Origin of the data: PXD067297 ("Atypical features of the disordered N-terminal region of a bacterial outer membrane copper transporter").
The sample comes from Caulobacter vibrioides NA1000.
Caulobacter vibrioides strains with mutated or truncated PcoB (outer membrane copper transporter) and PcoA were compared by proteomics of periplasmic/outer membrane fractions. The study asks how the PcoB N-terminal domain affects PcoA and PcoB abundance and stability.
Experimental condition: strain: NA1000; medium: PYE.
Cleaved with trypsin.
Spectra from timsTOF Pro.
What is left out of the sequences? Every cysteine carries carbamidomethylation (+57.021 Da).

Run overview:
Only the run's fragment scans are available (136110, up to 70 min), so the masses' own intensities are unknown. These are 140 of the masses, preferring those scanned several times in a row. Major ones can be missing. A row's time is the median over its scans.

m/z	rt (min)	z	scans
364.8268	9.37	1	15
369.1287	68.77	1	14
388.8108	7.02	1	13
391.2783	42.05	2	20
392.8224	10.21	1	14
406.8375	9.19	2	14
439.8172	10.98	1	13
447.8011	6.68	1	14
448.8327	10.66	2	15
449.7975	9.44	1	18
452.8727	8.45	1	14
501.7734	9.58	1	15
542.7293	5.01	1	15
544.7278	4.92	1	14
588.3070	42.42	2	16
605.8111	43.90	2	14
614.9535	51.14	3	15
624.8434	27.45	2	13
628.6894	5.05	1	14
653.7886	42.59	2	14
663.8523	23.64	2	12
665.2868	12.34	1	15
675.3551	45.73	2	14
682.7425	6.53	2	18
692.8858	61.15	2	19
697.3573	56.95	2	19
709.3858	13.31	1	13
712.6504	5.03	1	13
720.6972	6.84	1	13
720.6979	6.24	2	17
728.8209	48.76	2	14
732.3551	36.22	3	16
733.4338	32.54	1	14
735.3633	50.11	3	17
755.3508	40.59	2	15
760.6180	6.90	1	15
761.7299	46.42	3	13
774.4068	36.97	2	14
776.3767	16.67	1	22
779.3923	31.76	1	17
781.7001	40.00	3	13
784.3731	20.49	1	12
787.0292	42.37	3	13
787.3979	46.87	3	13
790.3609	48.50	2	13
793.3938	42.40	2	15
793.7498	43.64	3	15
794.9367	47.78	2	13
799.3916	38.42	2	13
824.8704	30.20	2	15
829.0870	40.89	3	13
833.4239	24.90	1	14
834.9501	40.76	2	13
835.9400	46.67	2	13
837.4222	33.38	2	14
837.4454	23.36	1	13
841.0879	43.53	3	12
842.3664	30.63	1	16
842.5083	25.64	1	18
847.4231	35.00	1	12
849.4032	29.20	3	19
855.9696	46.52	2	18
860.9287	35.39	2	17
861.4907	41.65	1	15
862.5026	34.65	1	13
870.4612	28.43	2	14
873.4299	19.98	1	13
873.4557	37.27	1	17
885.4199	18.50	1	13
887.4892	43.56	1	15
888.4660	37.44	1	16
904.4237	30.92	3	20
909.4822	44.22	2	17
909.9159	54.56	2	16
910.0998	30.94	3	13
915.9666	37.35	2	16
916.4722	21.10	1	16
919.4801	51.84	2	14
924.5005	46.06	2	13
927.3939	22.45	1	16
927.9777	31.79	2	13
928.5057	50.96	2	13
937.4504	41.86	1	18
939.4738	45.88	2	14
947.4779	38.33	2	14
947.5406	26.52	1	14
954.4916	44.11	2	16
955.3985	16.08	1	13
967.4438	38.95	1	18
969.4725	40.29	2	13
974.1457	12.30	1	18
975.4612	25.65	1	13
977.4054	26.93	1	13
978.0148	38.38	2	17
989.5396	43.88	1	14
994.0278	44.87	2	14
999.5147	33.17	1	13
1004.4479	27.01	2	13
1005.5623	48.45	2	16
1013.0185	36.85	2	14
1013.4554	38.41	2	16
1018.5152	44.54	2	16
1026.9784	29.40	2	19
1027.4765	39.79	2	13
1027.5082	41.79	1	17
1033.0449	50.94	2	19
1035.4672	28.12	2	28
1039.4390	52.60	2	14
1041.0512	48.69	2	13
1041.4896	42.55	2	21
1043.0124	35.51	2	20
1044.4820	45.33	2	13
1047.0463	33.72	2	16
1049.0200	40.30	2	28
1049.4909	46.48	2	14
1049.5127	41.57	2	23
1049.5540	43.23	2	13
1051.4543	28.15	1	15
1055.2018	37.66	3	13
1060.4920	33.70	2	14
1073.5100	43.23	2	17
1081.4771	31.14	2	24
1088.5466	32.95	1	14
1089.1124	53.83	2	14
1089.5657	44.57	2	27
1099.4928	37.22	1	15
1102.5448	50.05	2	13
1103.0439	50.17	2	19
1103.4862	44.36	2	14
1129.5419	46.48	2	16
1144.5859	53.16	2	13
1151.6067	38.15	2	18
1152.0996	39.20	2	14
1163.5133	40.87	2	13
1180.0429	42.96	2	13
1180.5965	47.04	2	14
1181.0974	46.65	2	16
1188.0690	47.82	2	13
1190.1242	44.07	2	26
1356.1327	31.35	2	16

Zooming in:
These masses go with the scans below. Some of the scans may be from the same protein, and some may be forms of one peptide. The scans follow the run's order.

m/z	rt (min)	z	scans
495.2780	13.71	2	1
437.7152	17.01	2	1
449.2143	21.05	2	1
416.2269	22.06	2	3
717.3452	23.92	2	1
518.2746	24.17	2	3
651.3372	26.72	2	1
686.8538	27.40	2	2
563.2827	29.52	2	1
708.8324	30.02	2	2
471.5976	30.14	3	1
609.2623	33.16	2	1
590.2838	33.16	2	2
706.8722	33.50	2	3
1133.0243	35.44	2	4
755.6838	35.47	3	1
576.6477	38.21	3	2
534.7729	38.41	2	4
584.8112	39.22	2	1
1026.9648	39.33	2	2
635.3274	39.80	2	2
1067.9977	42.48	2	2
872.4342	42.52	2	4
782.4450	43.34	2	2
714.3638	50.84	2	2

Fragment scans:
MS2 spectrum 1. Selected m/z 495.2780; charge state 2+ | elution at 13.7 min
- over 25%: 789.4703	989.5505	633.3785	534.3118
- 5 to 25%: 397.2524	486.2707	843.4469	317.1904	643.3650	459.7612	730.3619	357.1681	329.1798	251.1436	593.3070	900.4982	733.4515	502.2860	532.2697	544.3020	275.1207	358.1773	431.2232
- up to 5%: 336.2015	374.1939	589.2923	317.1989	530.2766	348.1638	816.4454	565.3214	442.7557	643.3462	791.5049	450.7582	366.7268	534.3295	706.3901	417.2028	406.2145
Potential peptides:
1. AEGVVHHLK: very high
From: UDP-N-acetylmuramoyl-L-alanyl-D-glutamate--2,6-diaminopimelate ligase (murE, Q9A595)
Annotation: 789.4703 = y7; 989.5505 = p; 633.3785 = y5; 534.3118 = y4; 397.2524 = y3; 486.2707 = p-H2O++; 843.4469 = b8; 459.7612 = y8++; 730.3619 = b7; 593.3070 = b6; 900.4982 = y8-H2O; 336.2015 = int(VVH); 374.1939 = int(VHH); 317.1989 = y5++; 450.7582 = y8-H2O++; 366.7268 = y6++

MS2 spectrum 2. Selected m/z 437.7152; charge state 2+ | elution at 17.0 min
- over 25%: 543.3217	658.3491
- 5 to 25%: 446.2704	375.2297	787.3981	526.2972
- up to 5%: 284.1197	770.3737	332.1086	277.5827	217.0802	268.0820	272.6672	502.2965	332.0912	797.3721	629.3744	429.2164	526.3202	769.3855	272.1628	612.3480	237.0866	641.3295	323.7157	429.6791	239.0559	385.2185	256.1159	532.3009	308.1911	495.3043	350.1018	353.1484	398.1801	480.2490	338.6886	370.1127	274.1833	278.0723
Potential peptides:
1. SEDPASIR: very high
From: UDP-N-acetylmuramoyl-L-alanyl-D-glutamate--2,6-diaminopimelate ligase (murE, Q9A595)
Annotation: 543.3217 = y5; 658.3491 = y6; 446.2704 = y4; 375.2297 = y3; 787.3981 = y7; 526.2972 = y5-NH3; 770.3737 = y7-NH3; 332.1086 = b3; 217.0802 = b2; 769.3855 = y7-H2O; 272.1628 = y5++; 641.3295 = y6-NH3

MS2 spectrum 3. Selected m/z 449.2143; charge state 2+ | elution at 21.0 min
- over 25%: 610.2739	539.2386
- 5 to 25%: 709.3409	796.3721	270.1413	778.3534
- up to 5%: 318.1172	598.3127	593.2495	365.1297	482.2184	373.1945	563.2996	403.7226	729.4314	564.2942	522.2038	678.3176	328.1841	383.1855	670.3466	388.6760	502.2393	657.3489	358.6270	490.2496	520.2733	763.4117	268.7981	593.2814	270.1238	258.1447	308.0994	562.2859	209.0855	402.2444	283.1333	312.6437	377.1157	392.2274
Potential peptides:
1. TSVAGFCR: very high
From: UDP-N-acetylmuramoyl-L-alanyl-D-glutamate--2,6-diaminopimelate ligase (murE, Q9A595)
Annotation: 610.2739 = y5; 539.2386 = y4; 709.3409 = y6; 796.3721 = y7; 270.1413 = b3-H2O; 778.3534 = y7-H2O; 318.1172 = y2-NH3; 593.2495 = y5-NH3; 365.1297 = int(GFC); 482.2184 = y3; 522.2038 = y4-NH3; 270.1238 = y4++; 258.1447 = int(SVA)

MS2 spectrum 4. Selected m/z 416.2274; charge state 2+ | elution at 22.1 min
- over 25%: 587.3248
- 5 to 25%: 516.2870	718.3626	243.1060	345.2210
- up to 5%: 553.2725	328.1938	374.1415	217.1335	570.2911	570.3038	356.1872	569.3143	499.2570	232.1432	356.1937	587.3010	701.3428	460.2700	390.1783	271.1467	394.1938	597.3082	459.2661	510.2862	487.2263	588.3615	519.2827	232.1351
Potential peptides:
1. LMAGNLGR: very high
From: Phosphogluconate dehydratase (edd, A0A0H3CB86)
Annotation: 587.3248 = y6; 516.2870 = y5; 718.3626 = y7; 243.1060 = int(AGN); 345.2210 = y3; 328.1938 = y3-NH3; 217.1335 = a2; 570.3038 = y6-NH3; 499.2570 = y5-NH3; 232.1432 = y2; 356.1937 = int(AGNL); 701.3428 = y7-NH3; 459.2661 = y4; 487.2263 = b5

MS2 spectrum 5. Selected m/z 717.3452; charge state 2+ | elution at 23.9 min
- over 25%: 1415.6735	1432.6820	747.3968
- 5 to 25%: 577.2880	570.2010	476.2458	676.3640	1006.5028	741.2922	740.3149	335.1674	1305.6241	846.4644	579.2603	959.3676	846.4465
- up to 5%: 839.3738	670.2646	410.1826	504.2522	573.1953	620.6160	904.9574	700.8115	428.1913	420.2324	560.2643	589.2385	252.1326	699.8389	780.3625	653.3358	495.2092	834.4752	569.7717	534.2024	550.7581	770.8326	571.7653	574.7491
Potential peptides:
1. QPAMCVAVTGTNGK: very high
From: UDP-N-acetylmuramoyl-L-alanyl-D-glutamate--2,6-diaminopimelate ligase (murE, Q9A595)
Annotation: 747.3968 = y8; 577.2880 = y6; 476.2458 = y5; 676.3640 = y7; 1006.5028 = y10; 741.2922 = b7-NH3; 740.3149 = b7-H2O; 1305.6241 = y13; 846.4644 = y9; 839.3738 = b8-H2O; 670.2646 = b6-NH3; 410.1826 = b4-H2O; 428.1913 = b4; 560.2643 = y6-NH3

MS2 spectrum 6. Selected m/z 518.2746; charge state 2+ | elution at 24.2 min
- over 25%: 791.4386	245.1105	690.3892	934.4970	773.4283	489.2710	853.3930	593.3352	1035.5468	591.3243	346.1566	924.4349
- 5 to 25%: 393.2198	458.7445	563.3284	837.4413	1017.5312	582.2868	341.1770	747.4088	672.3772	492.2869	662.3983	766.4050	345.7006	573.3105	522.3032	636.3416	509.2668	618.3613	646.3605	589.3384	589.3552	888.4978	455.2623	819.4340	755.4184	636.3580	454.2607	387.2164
Potential peptides:
1. TPAAIHVTPE: very high
From: Phosphogluconate dehydratase (edd, A0A0H3CB86)
Annotation: 791.4386 = b8; 245.1105 = y2; 690.3892 = b7; 934.4970 = y9; 773.4283 = b8-H2O; 1035.5468 = p; 591.3243 = b6; 346.1566 = y3; 393.2198 = int(AAIH); 458.7445 = y9-H2O++; 563.3284 = a6; 837.4413 = y8; 582.2868 = y5; 341.1770 = b4; 672.3772 = b7-H2O; 662.3983 = a7; 766.4050 = y7; 345.7006 = b7++; 573.3105 = b6-H2O; 509.2668 = p-H2O++; 589.3384 = int(PAAIHV); 888.4978 = b9; 819.4340 = y8-H2O; 454.2607 = b5; 387.2164 = b8-H2O++

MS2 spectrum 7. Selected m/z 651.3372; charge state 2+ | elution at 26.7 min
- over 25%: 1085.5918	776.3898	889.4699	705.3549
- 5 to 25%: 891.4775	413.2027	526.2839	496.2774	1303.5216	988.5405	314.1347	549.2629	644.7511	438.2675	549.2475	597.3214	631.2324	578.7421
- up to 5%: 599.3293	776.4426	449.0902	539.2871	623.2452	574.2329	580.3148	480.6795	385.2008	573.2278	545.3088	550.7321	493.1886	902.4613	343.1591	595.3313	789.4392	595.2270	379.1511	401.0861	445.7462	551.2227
Potential peptides:
1. TDPVIAGVTADSR: very high
From: UDP-N-acetylmuramoyl-L-alanyl-D-glutamate--2,6-diaminopimelate ligase (murE, Q9A595)
Annotation: 1085.5918 = y11; 776.3898 = y8; 889.4699 = y9; 705.3549 = y7; 413.2027 = b4; 526.2839 = b5; 988.5405 = y10; 314.1347 = b3; 549.2629 = y5; 438.2675 = int(PVIAG); 597.3214 = b6

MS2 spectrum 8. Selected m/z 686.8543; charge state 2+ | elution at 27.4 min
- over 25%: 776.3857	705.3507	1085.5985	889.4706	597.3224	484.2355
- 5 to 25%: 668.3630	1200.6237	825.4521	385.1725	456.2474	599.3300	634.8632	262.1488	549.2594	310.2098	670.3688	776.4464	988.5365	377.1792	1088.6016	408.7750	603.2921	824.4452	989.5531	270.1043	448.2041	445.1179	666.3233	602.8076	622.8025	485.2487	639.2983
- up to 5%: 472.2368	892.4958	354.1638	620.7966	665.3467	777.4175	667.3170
Relative to scan 7, the neutral mass is about 71.03 Da heavier. Shared peaks include scan 7's y5, y7, y8, y9, y10 and y11. Shifted by that mass: that scan's b3 to 385.1725 (b4 here), b4 to 484.2355 (b5 here), b5 to 597.3224 (b6 here), b6 to 668.3630 (b7 here).
Potential peptides:
1. ATDPVIAGVTADSR: very high
From: UDP-N-acetylmuramoyl-L-alanyl-D-glutamate--2,6-diaminopimelate ligase (murE, Q9A595)
Annotation: 776.3857 = y8; 705.3507 = y7; 1085.5985 = y11; 889.4706 = y9; 597.3224 = b6; 484.2355 = b5; 668.3630 = b7; 1200.6237 = y12; 385.1725 = b4; 456.2474 = a5; 262.1488 = y2; 549.2594 = y5; 310.2098 = int(PVI); 988.5365 = y10; 377.1792 = y3; 824.4452 = b9; 270.1043 = b3-H2O

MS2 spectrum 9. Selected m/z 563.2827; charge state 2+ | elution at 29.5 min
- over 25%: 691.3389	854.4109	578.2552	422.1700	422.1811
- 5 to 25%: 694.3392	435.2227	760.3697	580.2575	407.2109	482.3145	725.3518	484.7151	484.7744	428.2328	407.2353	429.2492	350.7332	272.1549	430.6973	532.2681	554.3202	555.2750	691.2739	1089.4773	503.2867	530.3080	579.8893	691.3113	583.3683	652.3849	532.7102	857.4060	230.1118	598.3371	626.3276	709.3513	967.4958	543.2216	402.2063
Potential peptides:
1. SALYLGVCDK: very high
From: Phosphogluconate dehydratase (edd, A0A0H3CB86)
Annotation: 691.3389 = y6; 854.4109 = y7; 578.2552 = y5; 422.1700 = y3; 435.2227 = b4; 967.4958 = y8

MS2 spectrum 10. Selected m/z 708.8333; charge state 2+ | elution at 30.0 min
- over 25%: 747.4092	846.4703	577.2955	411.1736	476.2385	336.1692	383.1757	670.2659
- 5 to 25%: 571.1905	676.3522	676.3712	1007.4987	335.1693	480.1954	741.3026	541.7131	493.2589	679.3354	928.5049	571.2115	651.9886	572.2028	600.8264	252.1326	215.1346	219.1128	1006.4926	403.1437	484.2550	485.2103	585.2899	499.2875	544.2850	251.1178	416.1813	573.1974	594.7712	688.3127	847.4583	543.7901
Compared with scan 5, the neutral mass is about 17.02 Da lighter. Recurring here: that scan's y5, y6, y7, y8, y9 and y10. Moved by the same mass: scan 5's b4 to 411.1736.
Potential peptides:
1. (-17.03)-QPAMCVAVTGTNGK: high
From: UDP-N-acetylmuramoyl-L-alanyl-D-glutamate--2,6-diaminopimelate ligase (murE, Q9A595)
Annotation: 747.4092 = y8; 846.4703 = y9; 577.2955 = y6; 411.1736 = b4; 476.2385 = y5; 383.1757 = a4; 670.2659 = b6; 571.1905 = b5; 676.3712 = y7; 741.3026 = b7; 252.1326 = a3; 1006.4926 = y10

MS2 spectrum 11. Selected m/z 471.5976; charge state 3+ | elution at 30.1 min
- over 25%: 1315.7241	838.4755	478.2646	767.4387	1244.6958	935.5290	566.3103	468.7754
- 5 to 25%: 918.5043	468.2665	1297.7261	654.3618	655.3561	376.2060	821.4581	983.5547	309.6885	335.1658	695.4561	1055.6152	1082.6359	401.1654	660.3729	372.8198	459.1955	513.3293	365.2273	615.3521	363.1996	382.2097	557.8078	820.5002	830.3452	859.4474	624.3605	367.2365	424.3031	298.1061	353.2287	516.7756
Potential peptides:
1. PAIVRPVSDPFSK: very high
From: Phosphogluconate dehydratase (edd, A0A0H3CB86)
Annotation: 1315.7241 = y12; 478.2646 = y4; 1244.6958 = y11; 935.5290 = b9; 566.3103 = y10++; 918.5043 = b9-NH3; 468.2665 = b9++; 1297.7261 = y12-H2O; 363.1996 = y3-H2O; 820.5002 = b8; 367.2365 = b7++; 353.2287 = int(VRP); 516.7756 = y9++

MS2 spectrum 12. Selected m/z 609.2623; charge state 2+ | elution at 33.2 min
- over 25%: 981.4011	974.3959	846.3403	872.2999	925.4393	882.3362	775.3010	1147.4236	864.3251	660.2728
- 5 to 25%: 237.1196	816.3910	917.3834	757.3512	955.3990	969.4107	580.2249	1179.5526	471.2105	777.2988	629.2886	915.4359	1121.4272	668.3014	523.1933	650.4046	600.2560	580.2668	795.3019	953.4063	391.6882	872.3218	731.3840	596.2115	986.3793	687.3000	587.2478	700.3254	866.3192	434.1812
Potential peptides:
1. SGVGAADAGASVFA, carrying a potassium ion in place of a proton (+37.956 Da) at an undetermined site: high
From: Phosphogluconate dehydratase (edd, A0A0H3CB86)
Annotation: 981.4011 = b12; 974.3959 = y11; 846.3403 = y9; 882.3362 = b11; 775.3010 = y8; 864.3251 = b11-H2O; 237.1196 = y2; 917.3834 = y10; 777.2988 = b10-H2O; 600.2560 = p-H2O++; 795.3019 = b10; 953.4063 = a12; 596.2115 = b7

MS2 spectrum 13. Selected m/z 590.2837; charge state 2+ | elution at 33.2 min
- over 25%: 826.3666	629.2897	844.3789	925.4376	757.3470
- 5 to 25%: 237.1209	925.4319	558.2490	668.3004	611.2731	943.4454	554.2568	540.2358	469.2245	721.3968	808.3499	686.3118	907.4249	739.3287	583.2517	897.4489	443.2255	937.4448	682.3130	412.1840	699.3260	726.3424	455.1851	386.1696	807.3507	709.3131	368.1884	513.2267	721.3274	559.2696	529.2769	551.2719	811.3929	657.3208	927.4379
Compared with scan 12, this peptide measures about 37.96 Da lighter. Shared peaks include scan 12's y2. Moved by the same mass: scan 12's b7 to 558.2490, b10 to 757.3470, b11 to 844.3789, b12 to 943.4454.
Potential peptides:
1. SGVGAADAGASVFA: very high
From: Phosphogluconate dehydratase (edd, A0A0H3CB86)
Annotation: 826.3666 = b11-H2O; 629.2897 = b8; 844.3789 = b11; 925.4376 = b12-H2O; 757.3470 = b10; 237.1209 = y2; 558.2490 = b7; 668.3004 = b9-H2O; 611.2731 = b8-H2O; 943.4454 = b12; 540.2358 = b7-H2O; 686.3118 = b9; 739.3287 = b10-H2O; 443.2255 = b6

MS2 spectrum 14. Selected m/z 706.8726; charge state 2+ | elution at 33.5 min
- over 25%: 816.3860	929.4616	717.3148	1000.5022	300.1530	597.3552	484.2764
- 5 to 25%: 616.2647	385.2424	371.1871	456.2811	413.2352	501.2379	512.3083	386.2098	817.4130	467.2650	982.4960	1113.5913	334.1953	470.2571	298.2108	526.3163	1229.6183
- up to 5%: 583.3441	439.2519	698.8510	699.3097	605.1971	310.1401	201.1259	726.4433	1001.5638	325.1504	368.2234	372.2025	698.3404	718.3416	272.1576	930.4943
Potential peptides:
1. LADIAIVTDDNPR: high
2. LADLAIVTDDNPR: very low
The I/L forms fit the peaks equally well.
From: UDP-N-acetylmuramoyl-L-alanyl-D-glutamate--2,6-diaminopimelate ligase (murE, Q9A595)
Annotation, assuming the first: 816.3860 = y7; 929.4616 = y8; 717.3148 = y6; 1000.5022 = y9; 300.1530 = b3; 597.3552 = b6; 484.2764 = b5; 616.2647 = y5; 385.2424 = a4; 371.1871 = int(ADIA); 456.2811 = a5; 413.2352 = b4; 501.2379 = y4; 386.2098 = y3; 982.4960 = y9-H2O; 1113.5913 = y10; 298.2108 = int(IAI); 699.3097 = y6-H2O; 272.1576 = a3

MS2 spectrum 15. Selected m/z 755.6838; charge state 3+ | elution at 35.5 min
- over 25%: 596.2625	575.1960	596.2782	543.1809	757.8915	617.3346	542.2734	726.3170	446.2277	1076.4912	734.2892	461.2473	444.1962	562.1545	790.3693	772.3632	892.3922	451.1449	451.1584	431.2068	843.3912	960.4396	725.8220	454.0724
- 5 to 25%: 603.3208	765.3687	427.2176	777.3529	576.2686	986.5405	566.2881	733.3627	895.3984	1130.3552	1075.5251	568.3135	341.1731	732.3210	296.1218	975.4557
Potential peptides:
1. DVGATAQFAGGVPAMCDGVTQGR: high
From: Phosphogluconate dehydratase (edd, A0A0H3CB86)
Annotation: 596.2625 = y11++; 575.1960 = int(PAMCD); 617.3346 = y6; 461.2473 = y4; 790.3693 = b8; 772.3632 = b8-H2O; 892.3922 = y8; 843.3912 = b9-H2O; 1075.5251 = y22++; 975.4557 = b11

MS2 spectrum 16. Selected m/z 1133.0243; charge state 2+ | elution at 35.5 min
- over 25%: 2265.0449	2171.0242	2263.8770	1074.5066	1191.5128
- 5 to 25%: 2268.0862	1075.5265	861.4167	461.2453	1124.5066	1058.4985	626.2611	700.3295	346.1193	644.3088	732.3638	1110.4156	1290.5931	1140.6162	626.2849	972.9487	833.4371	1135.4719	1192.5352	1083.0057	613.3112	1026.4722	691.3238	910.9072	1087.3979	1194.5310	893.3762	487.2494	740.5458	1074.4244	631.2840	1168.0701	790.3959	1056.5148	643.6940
Potential peptides:
1. DVGATAQFAGGVPAMCDGVTQGR: high
From: Phosphogluconate dehydratase (edd, A0A0H3CB86)
Annotation: 2265.0449 = p; 1074.5066 = b12; 1191.5128 = y11; 1075.5265 = y22++; 861.4167 = b9; 461.2453 = y4; 1124.5066 = p-NH3++; 732.3638 = y7; 1290.5931 = y12; 626.2849 = b7-NH3; 1056.5148 = b12-H2O

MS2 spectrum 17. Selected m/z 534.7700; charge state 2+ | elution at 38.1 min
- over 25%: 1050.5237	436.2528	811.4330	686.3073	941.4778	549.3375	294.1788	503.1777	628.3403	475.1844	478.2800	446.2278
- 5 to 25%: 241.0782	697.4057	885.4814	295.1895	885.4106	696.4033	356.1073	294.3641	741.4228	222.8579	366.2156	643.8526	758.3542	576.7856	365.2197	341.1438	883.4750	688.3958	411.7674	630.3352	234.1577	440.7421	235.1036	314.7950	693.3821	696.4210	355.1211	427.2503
Potential peptides:
1. QEDFIAAFK: very high
From: Phosphogluconate dehydratase (edd, A0A0H3CB86)
Annotation: 436.2528 = y4; 811.4330 = y7; 686.3073 = b6-H2O; 549.3375 = y5; 294.1788 = y2; 503.1777 = b4-NH3; 241.0782 = b2-NH3; 696.4033 = y6; 356.1073 = b3-NH3; 365.2197 = y3; 355.1211 = b3-H2O

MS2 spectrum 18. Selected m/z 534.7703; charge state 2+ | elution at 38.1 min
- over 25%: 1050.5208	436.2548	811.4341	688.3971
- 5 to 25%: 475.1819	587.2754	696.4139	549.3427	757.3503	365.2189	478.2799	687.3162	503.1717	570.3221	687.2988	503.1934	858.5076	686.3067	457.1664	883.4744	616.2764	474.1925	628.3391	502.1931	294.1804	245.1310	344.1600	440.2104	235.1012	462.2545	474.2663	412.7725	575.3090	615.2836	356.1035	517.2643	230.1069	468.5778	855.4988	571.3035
Same precursor as scan 17 and at about the same time. Recurring here: that scan's y2, y3, y4, y5, y6 and y7.
Potential peptides:
1. QEDFIAAFK: very high
From: Phosphogluconate dehydratase (edd, A0A0H3CB86)
Annotation: 436.2548 = y4; 811.4341 = y7; 696.4139 = y6; 549.3427 = y5; 757.3503 = b7-H2O; 365.2189 = y3; 503.1717 = b4-NH3; 687.2988 = b6-NH3; 686.3067 = b6-H2O; 502.1931 = b4-H2O; 294.1804 = y2; 615.2836 = b5-H2O; 356.1035 = b3-NH3

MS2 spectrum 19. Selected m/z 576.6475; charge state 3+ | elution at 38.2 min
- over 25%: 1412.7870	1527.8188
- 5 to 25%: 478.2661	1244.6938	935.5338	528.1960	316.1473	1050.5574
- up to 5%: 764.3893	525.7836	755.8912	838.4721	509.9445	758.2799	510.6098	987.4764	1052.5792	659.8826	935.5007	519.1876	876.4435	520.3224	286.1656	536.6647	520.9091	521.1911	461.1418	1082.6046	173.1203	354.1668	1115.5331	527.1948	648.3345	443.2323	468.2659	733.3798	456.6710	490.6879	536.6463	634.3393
Potential peptides:
1. SLDPAIVRPVSDPFSK: moderate
From: Phosphogluconate dehydratase (edd, A0A0H3CB86), if the peptide is right
Annotation: 1412.7870 = y13; 1527.8188 = y14; 478.2661 = y4; 1244.6938 = y11; 316.1473 = b3; 755.8912 = y14-NH3++; 509.9445 = y14+++; 876.4435 = y8

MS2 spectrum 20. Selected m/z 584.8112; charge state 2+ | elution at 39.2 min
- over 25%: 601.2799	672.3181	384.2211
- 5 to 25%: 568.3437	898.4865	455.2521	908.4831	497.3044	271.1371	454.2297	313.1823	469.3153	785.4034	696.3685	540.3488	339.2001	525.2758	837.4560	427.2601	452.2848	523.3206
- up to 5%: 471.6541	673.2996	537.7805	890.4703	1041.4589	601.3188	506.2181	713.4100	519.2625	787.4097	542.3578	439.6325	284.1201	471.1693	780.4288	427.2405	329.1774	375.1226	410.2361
Potential peptides:
1. GAAAILAPEGGLE: high
From: UDP-N-acetylmuramoyl-L-alanyl-D-glutamate--2,6-diaminopimelate ligase (murE, Q9A595)
Annotation: 601.2799 = y6; 672.3181 = y7; 384.2211 = b5; 568.3437 = b7; 898.4865 = y9; 908.4831 = b11; 497.3044 = b6; 271.1371 = b4; 454.2297 = int(PEGGL); 469.3153 = a6; 785.4034 = y8; 540.3488 = a7; 890.4703 = b11-H2O

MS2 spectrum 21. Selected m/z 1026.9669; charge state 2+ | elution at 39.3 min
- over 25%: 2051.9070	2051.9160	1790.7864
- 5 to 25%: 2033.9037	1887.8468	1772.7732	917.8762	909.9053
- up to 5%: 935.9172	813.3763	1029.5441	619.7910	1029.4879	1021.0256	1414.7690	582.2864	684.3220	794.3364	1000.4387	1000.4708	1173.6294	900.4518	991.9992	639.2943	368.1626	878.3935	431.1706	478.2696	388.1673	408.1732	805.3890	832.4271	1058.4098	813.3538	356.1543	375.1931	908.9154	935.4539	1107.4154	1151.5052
Potential peptides:
1. VYPNGSADVNHFQAAGGMAF: low
From: Phosphogluconate dehydratase (edd, A0A0H3CB86), if the peptide is right
Annotation: 1790.7864 = y18; 1887.8468 = b19; 1772.7732 = y18-H2O; 935.9172 = b19-NH3++; 1000.4387 = b10-NH3; 368.1626 = y3; 356.1543 = int(PNGS); 908.9154 = b18++

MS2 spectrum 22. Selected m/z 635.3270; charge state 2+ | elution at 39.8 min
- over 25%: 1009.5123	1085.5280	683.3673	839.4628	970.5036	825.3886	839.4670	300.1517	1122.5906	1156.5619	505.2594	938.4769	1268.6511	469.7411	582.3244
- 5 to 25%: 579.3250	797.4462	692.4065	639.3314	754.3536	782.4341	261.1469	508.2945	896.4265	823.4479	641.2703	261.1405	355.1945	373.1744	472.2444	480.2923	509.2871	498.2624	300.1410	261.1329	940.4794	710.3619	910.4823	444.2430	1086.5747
Potential peptides:
1. LADMGVTHLALE: very high
From: UDP-N-acetylmuramoyl-L-alanyl-D-glutamate--2,6-diaminopimelate ligase (murE, Q9A595)
Annotation: 1009.5123 = b10; 1085.5280 = y10; 683.3673 = y6; 839.4628 = y8; 970.5036 = y9; 825.3886 = b8; 300.1517 = b3; 1122.5906 = b11; 1156.5619 = y11; 505.2594 = b10++; 938.4769 = b9; 469.7411 = b9++; 582.3244 = y5; 782.4341 = y7; 261.1469 = y2; 910.4823 = a9

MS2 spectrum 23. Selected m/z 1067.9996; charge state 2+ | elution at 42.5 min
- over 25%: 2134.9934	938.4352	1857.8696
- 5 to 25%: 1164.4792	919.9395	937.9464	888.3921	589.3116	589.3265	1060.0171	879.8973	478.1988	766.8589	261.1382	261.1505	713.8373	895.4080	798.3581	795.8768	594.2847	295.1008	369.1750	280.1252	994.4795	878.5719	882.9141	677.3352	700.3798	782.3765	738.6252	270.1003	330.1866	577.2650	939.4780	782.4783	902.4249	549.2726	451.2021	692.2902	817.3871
Potential peptides:
1. GGEAYVDYAHTPDGLQTVLE: high
From: UDP-N-acetylmuramoyl-L-alanyl-D-glutamate--2,6-diaminopimelate ligase (murE, Q9A595)
Annotation: 2134.9934 = p; 1857.8696 = b18-NH3; 1164.4792 = b11; 937.9464 = b18++; 888.3921 = b17++; 589.3265 = y5; 879.8973 = b17-NH3++; 478.1988 = b5; 261.1505 = y2; 713.8373 = y13-NH3++; 994.4795 = b19++; 577.2650 = b6; 902.4249 = y16-NH3++; 549.2726 = a6; 692.2902 = b7

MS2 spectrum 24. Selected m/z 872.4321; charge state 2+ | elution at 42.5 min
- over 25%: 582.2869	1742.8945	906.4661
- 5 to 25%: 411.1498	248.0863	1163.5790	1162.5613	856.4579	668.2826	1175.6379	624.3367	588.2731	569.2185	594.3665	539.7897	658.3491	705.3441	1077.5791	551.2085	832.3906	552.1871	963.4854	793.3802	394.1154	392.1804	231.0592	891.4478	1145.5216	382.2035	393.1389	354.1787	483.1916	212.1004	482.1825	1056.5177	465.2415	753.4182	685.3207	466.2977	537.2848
Potential peptides:
1. ALDPNAPNIGIVSAYND: very high
From: Phosphogluconate dehydratase (edd, A0A0H3CB86)
Annotation: 582.2869 = b6; 906.4661 = b9; 411.1498 = y3; 248.0863 = y2; 1162.5613 = y11; 668.2826 = y6; 1175.6379 = b12; 569.2185 = y5; 551.2085 = y5-H2O; 552.1871 = y5-NH3; 963.4854 = b10; 793.3802 = b8; 231.0592 = y2-NH3; 393.1389 = y3-H2O; 212.1004 = int(PN); 482.1825 = y4

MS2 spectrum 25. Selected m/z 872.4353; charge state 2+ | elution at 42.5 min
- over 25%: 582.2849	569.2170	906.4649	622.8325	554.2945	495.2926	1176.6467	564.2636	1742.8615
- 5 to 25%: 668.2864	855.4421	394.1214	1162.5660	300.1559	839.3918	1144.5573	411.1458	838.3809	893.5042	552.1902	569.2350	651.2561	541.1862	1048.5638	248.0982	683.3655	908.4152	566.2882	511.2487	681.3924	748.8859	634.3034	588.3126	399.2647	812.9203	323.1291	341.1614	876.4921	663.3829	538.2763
Same precursor as scan 24 and at about the same time. The peaks in common include that scan's b6, b9, y3, y5, y6 and y11.
Potential peptides:
1. ALDPNAPNIGIVSAYND: high
From: Phosphogluconate dehydratase (edd, A0A0H3CB86)
Annotation: 582.2849 = b6; 569.2170 = y5; 906.4649 = b9; 554.2945 = a6; 495.2926 = int(PNIGI); 668.2864 = y6; 394.1214 = y3-NH3; 1162.5660 = y11; 300.1559 = b3; 1144.5573 = y11-H2O; 411.1458 = y3; 838.3809 = y8; 552.1902 = y5-NH3; 651.2561 = y6-NH3; 511.2487 = b5

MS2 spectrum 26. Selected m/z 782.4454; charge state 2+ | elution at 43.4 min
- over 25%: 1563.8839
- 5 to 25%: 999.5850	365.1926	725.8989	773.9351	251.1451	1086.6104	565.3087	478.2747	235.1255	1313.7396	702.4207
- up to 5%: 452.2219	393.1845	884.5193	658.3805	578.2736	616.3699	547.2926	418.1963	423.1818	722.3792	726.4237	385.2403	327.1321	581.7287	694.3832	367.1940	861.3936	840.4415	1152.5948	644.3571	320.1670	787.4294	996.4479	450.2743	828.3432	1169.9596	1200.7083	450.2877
Potential peptides:
1. LHNLSPSISVLLDR: high
From: Phosphogluconate dehydratase (edd, A0A0H3CB86)
Annotation: 1563.8839 = p; 999.5850 = y9; 365.1926 = b3; 725.8989 = y13++; 773.9351 = p-NH3++; 1086.6104 = y10; 565.3087 = b5; 478.2747 = b4; 1313.7396 = y12; 702.4207 = y6; 452.2219 = int(HNLS); 884.5193 = y8-H2O; 547.2926 = b5-H2O; 644.3571 = b6-H2O

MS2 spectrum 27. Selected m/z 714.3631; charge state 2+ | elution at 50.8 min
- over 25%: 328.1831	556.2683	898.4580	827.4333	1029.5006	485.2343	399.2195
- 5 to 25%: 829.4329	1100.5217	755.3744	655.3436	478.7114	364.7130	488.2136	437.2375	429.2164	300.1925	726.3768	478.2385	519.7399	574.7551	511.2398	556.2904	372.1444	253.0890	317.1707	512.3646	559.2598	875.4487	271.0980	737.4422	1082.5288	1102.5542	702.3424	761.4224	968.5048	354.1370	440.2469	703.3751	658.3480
Potential peptides:
1. DVIAMATAVALTHD: very high
From: Phosphogluconate dehydratase (edd, A0A0H3CB86)
Annotation: 328.1831 = b3; 556.2683 = y5; 898.4580 = y9; 827.4333 = y8; 1029.5006 = y10; 485.2343 = y4; 399.2195 = b4; 1100.5217 = y11; 755.3744 = b8-H2O; 655.3436 = y6; 300.1925 = a3; 726.3768 = y7; 372.1444 = y3; 253.0890 = y2-H2O; 271.0980 = y2; 1082.5288 = y11-H2O; 702.3424 = b7; 354.1370 = y3-H2O

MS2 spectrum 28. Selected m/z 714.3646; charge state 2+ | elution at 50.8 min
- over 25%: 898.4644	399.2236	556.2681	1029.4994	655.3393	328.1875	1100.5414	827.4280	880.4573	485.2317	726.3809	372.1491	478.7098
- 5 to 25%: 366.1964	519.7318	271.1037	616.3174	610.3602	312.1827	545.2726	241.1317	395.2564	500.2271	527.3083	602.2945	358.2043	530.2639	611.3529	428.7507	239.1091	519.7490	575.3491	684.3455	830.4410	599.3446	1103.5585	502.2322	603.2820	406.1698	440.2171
The same precursor as scan 27 and at about the same time. The peaks in common include scan 27's y4, y5, y6, y7, y8, y9, y10 and y11.
Potential peptides:
1. DVIAMATAVALTHD: very high
From: Phosphogluconate dehydratase (edd, A0A0H3CB86)
Annotation: 898.4644 = y9; 399.2236 = b4; 556.2681 = y5; 1029.4994 = y10; 655.3393 = y6; 328.1875 = b3; 1100.5414 = y11; 827.4280 = y8; 880.4573 = y9-H2O; 485.2317 = y4; 726.3809 = y7; 372.1491 = y3; 271.1037 = y2; 530.2639 = b5; 684.3455 = b7-H2O

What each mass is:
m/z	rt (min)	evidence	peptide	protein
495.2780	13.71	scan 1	AEGVVHHLK	murE
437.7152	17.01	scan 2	SEDPASIR	murE
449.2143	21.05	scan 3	TSVAGFCR	murE
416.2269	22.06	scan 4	LMAGNLGR	edd
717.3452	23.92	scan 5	QPAMCVAVTGTNGK	murE
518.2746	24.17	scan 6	TPAAIHVTPE	edd
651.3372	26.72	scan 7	TDPVIAGVTADSR	murE
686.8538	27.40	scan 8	ATDPVIAGVTADSR	murE
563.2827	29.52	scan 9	SALYLGVCDK	edd
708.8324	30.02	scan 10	(-17.03)-QPAMCVAVTGTNGK	murE
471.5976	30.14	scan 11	PAIVRPVSDPFSK	edd
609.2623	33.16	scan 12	SGVGAADAGASVFA + a potassium ion in place of a proton (+37.956 Da) (site open)	edd
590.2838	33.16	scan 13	SGVGAADAGASVFA	edd
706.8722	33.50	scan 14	LADIAIVTDDNPR	murE
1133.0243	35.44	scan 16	DVGATAQFAGGVPAMCDGVTQGR	edd
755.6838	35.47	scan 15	DVGATAQFAGGVPAMCDGVTQGR	edd
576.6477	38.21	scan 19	SLDPAIVRPVSDPFSK (uncertain)	edd, if the peptide is right
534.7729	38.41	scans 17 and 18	QEDFIAAFK	edd
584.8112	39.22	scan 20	GAAAILAPEGGLE	murE
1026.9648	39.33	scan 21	VYPNGSADVNHFQAAGGMAF (uncertain)	edd, if the peptide is right
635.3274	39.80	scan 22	LADMGVTHLALE	murE
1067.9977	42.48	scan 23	GGEAYVDYAHTPDGLQTVLE	murE
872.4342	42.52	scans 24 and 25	ALDPNAPNIGIVSAYND	edd
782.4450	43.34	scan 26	LHNLSPSISVLLDR	edd
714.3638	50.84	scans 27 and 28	DVIAMATAVALTHD	edd

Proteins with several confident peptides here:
- Scans 1, 2, 3, 5, 7, 8, 10, 14, 20, 22 and 23: 10 peptides of UDP-N-acetylmuramoyl-L-alanyl-D-glutamate--2,6-diaminopimelate ligase (murE, Q9A595). These scans cover residues 14-27, 56-68, 95-116, 166-177, 284-292, 344-363 and 398-418 of its 486 residues.
- Scans 4, 6, 9, 11, 12, 13, 15, 16, 17, 18, 24, 25, 26, 27 and 28: 10 peptides of Phosphogluconate dehydratase (edd, A0A0H3CB86). These scans cover residues 62-78, 99-121, 132-145, 149-158, 406-418, 424-431, 456-464, 489-502, 521-530 and 589-602 of its 602 residues. Scans 19 and 21 may belong here too.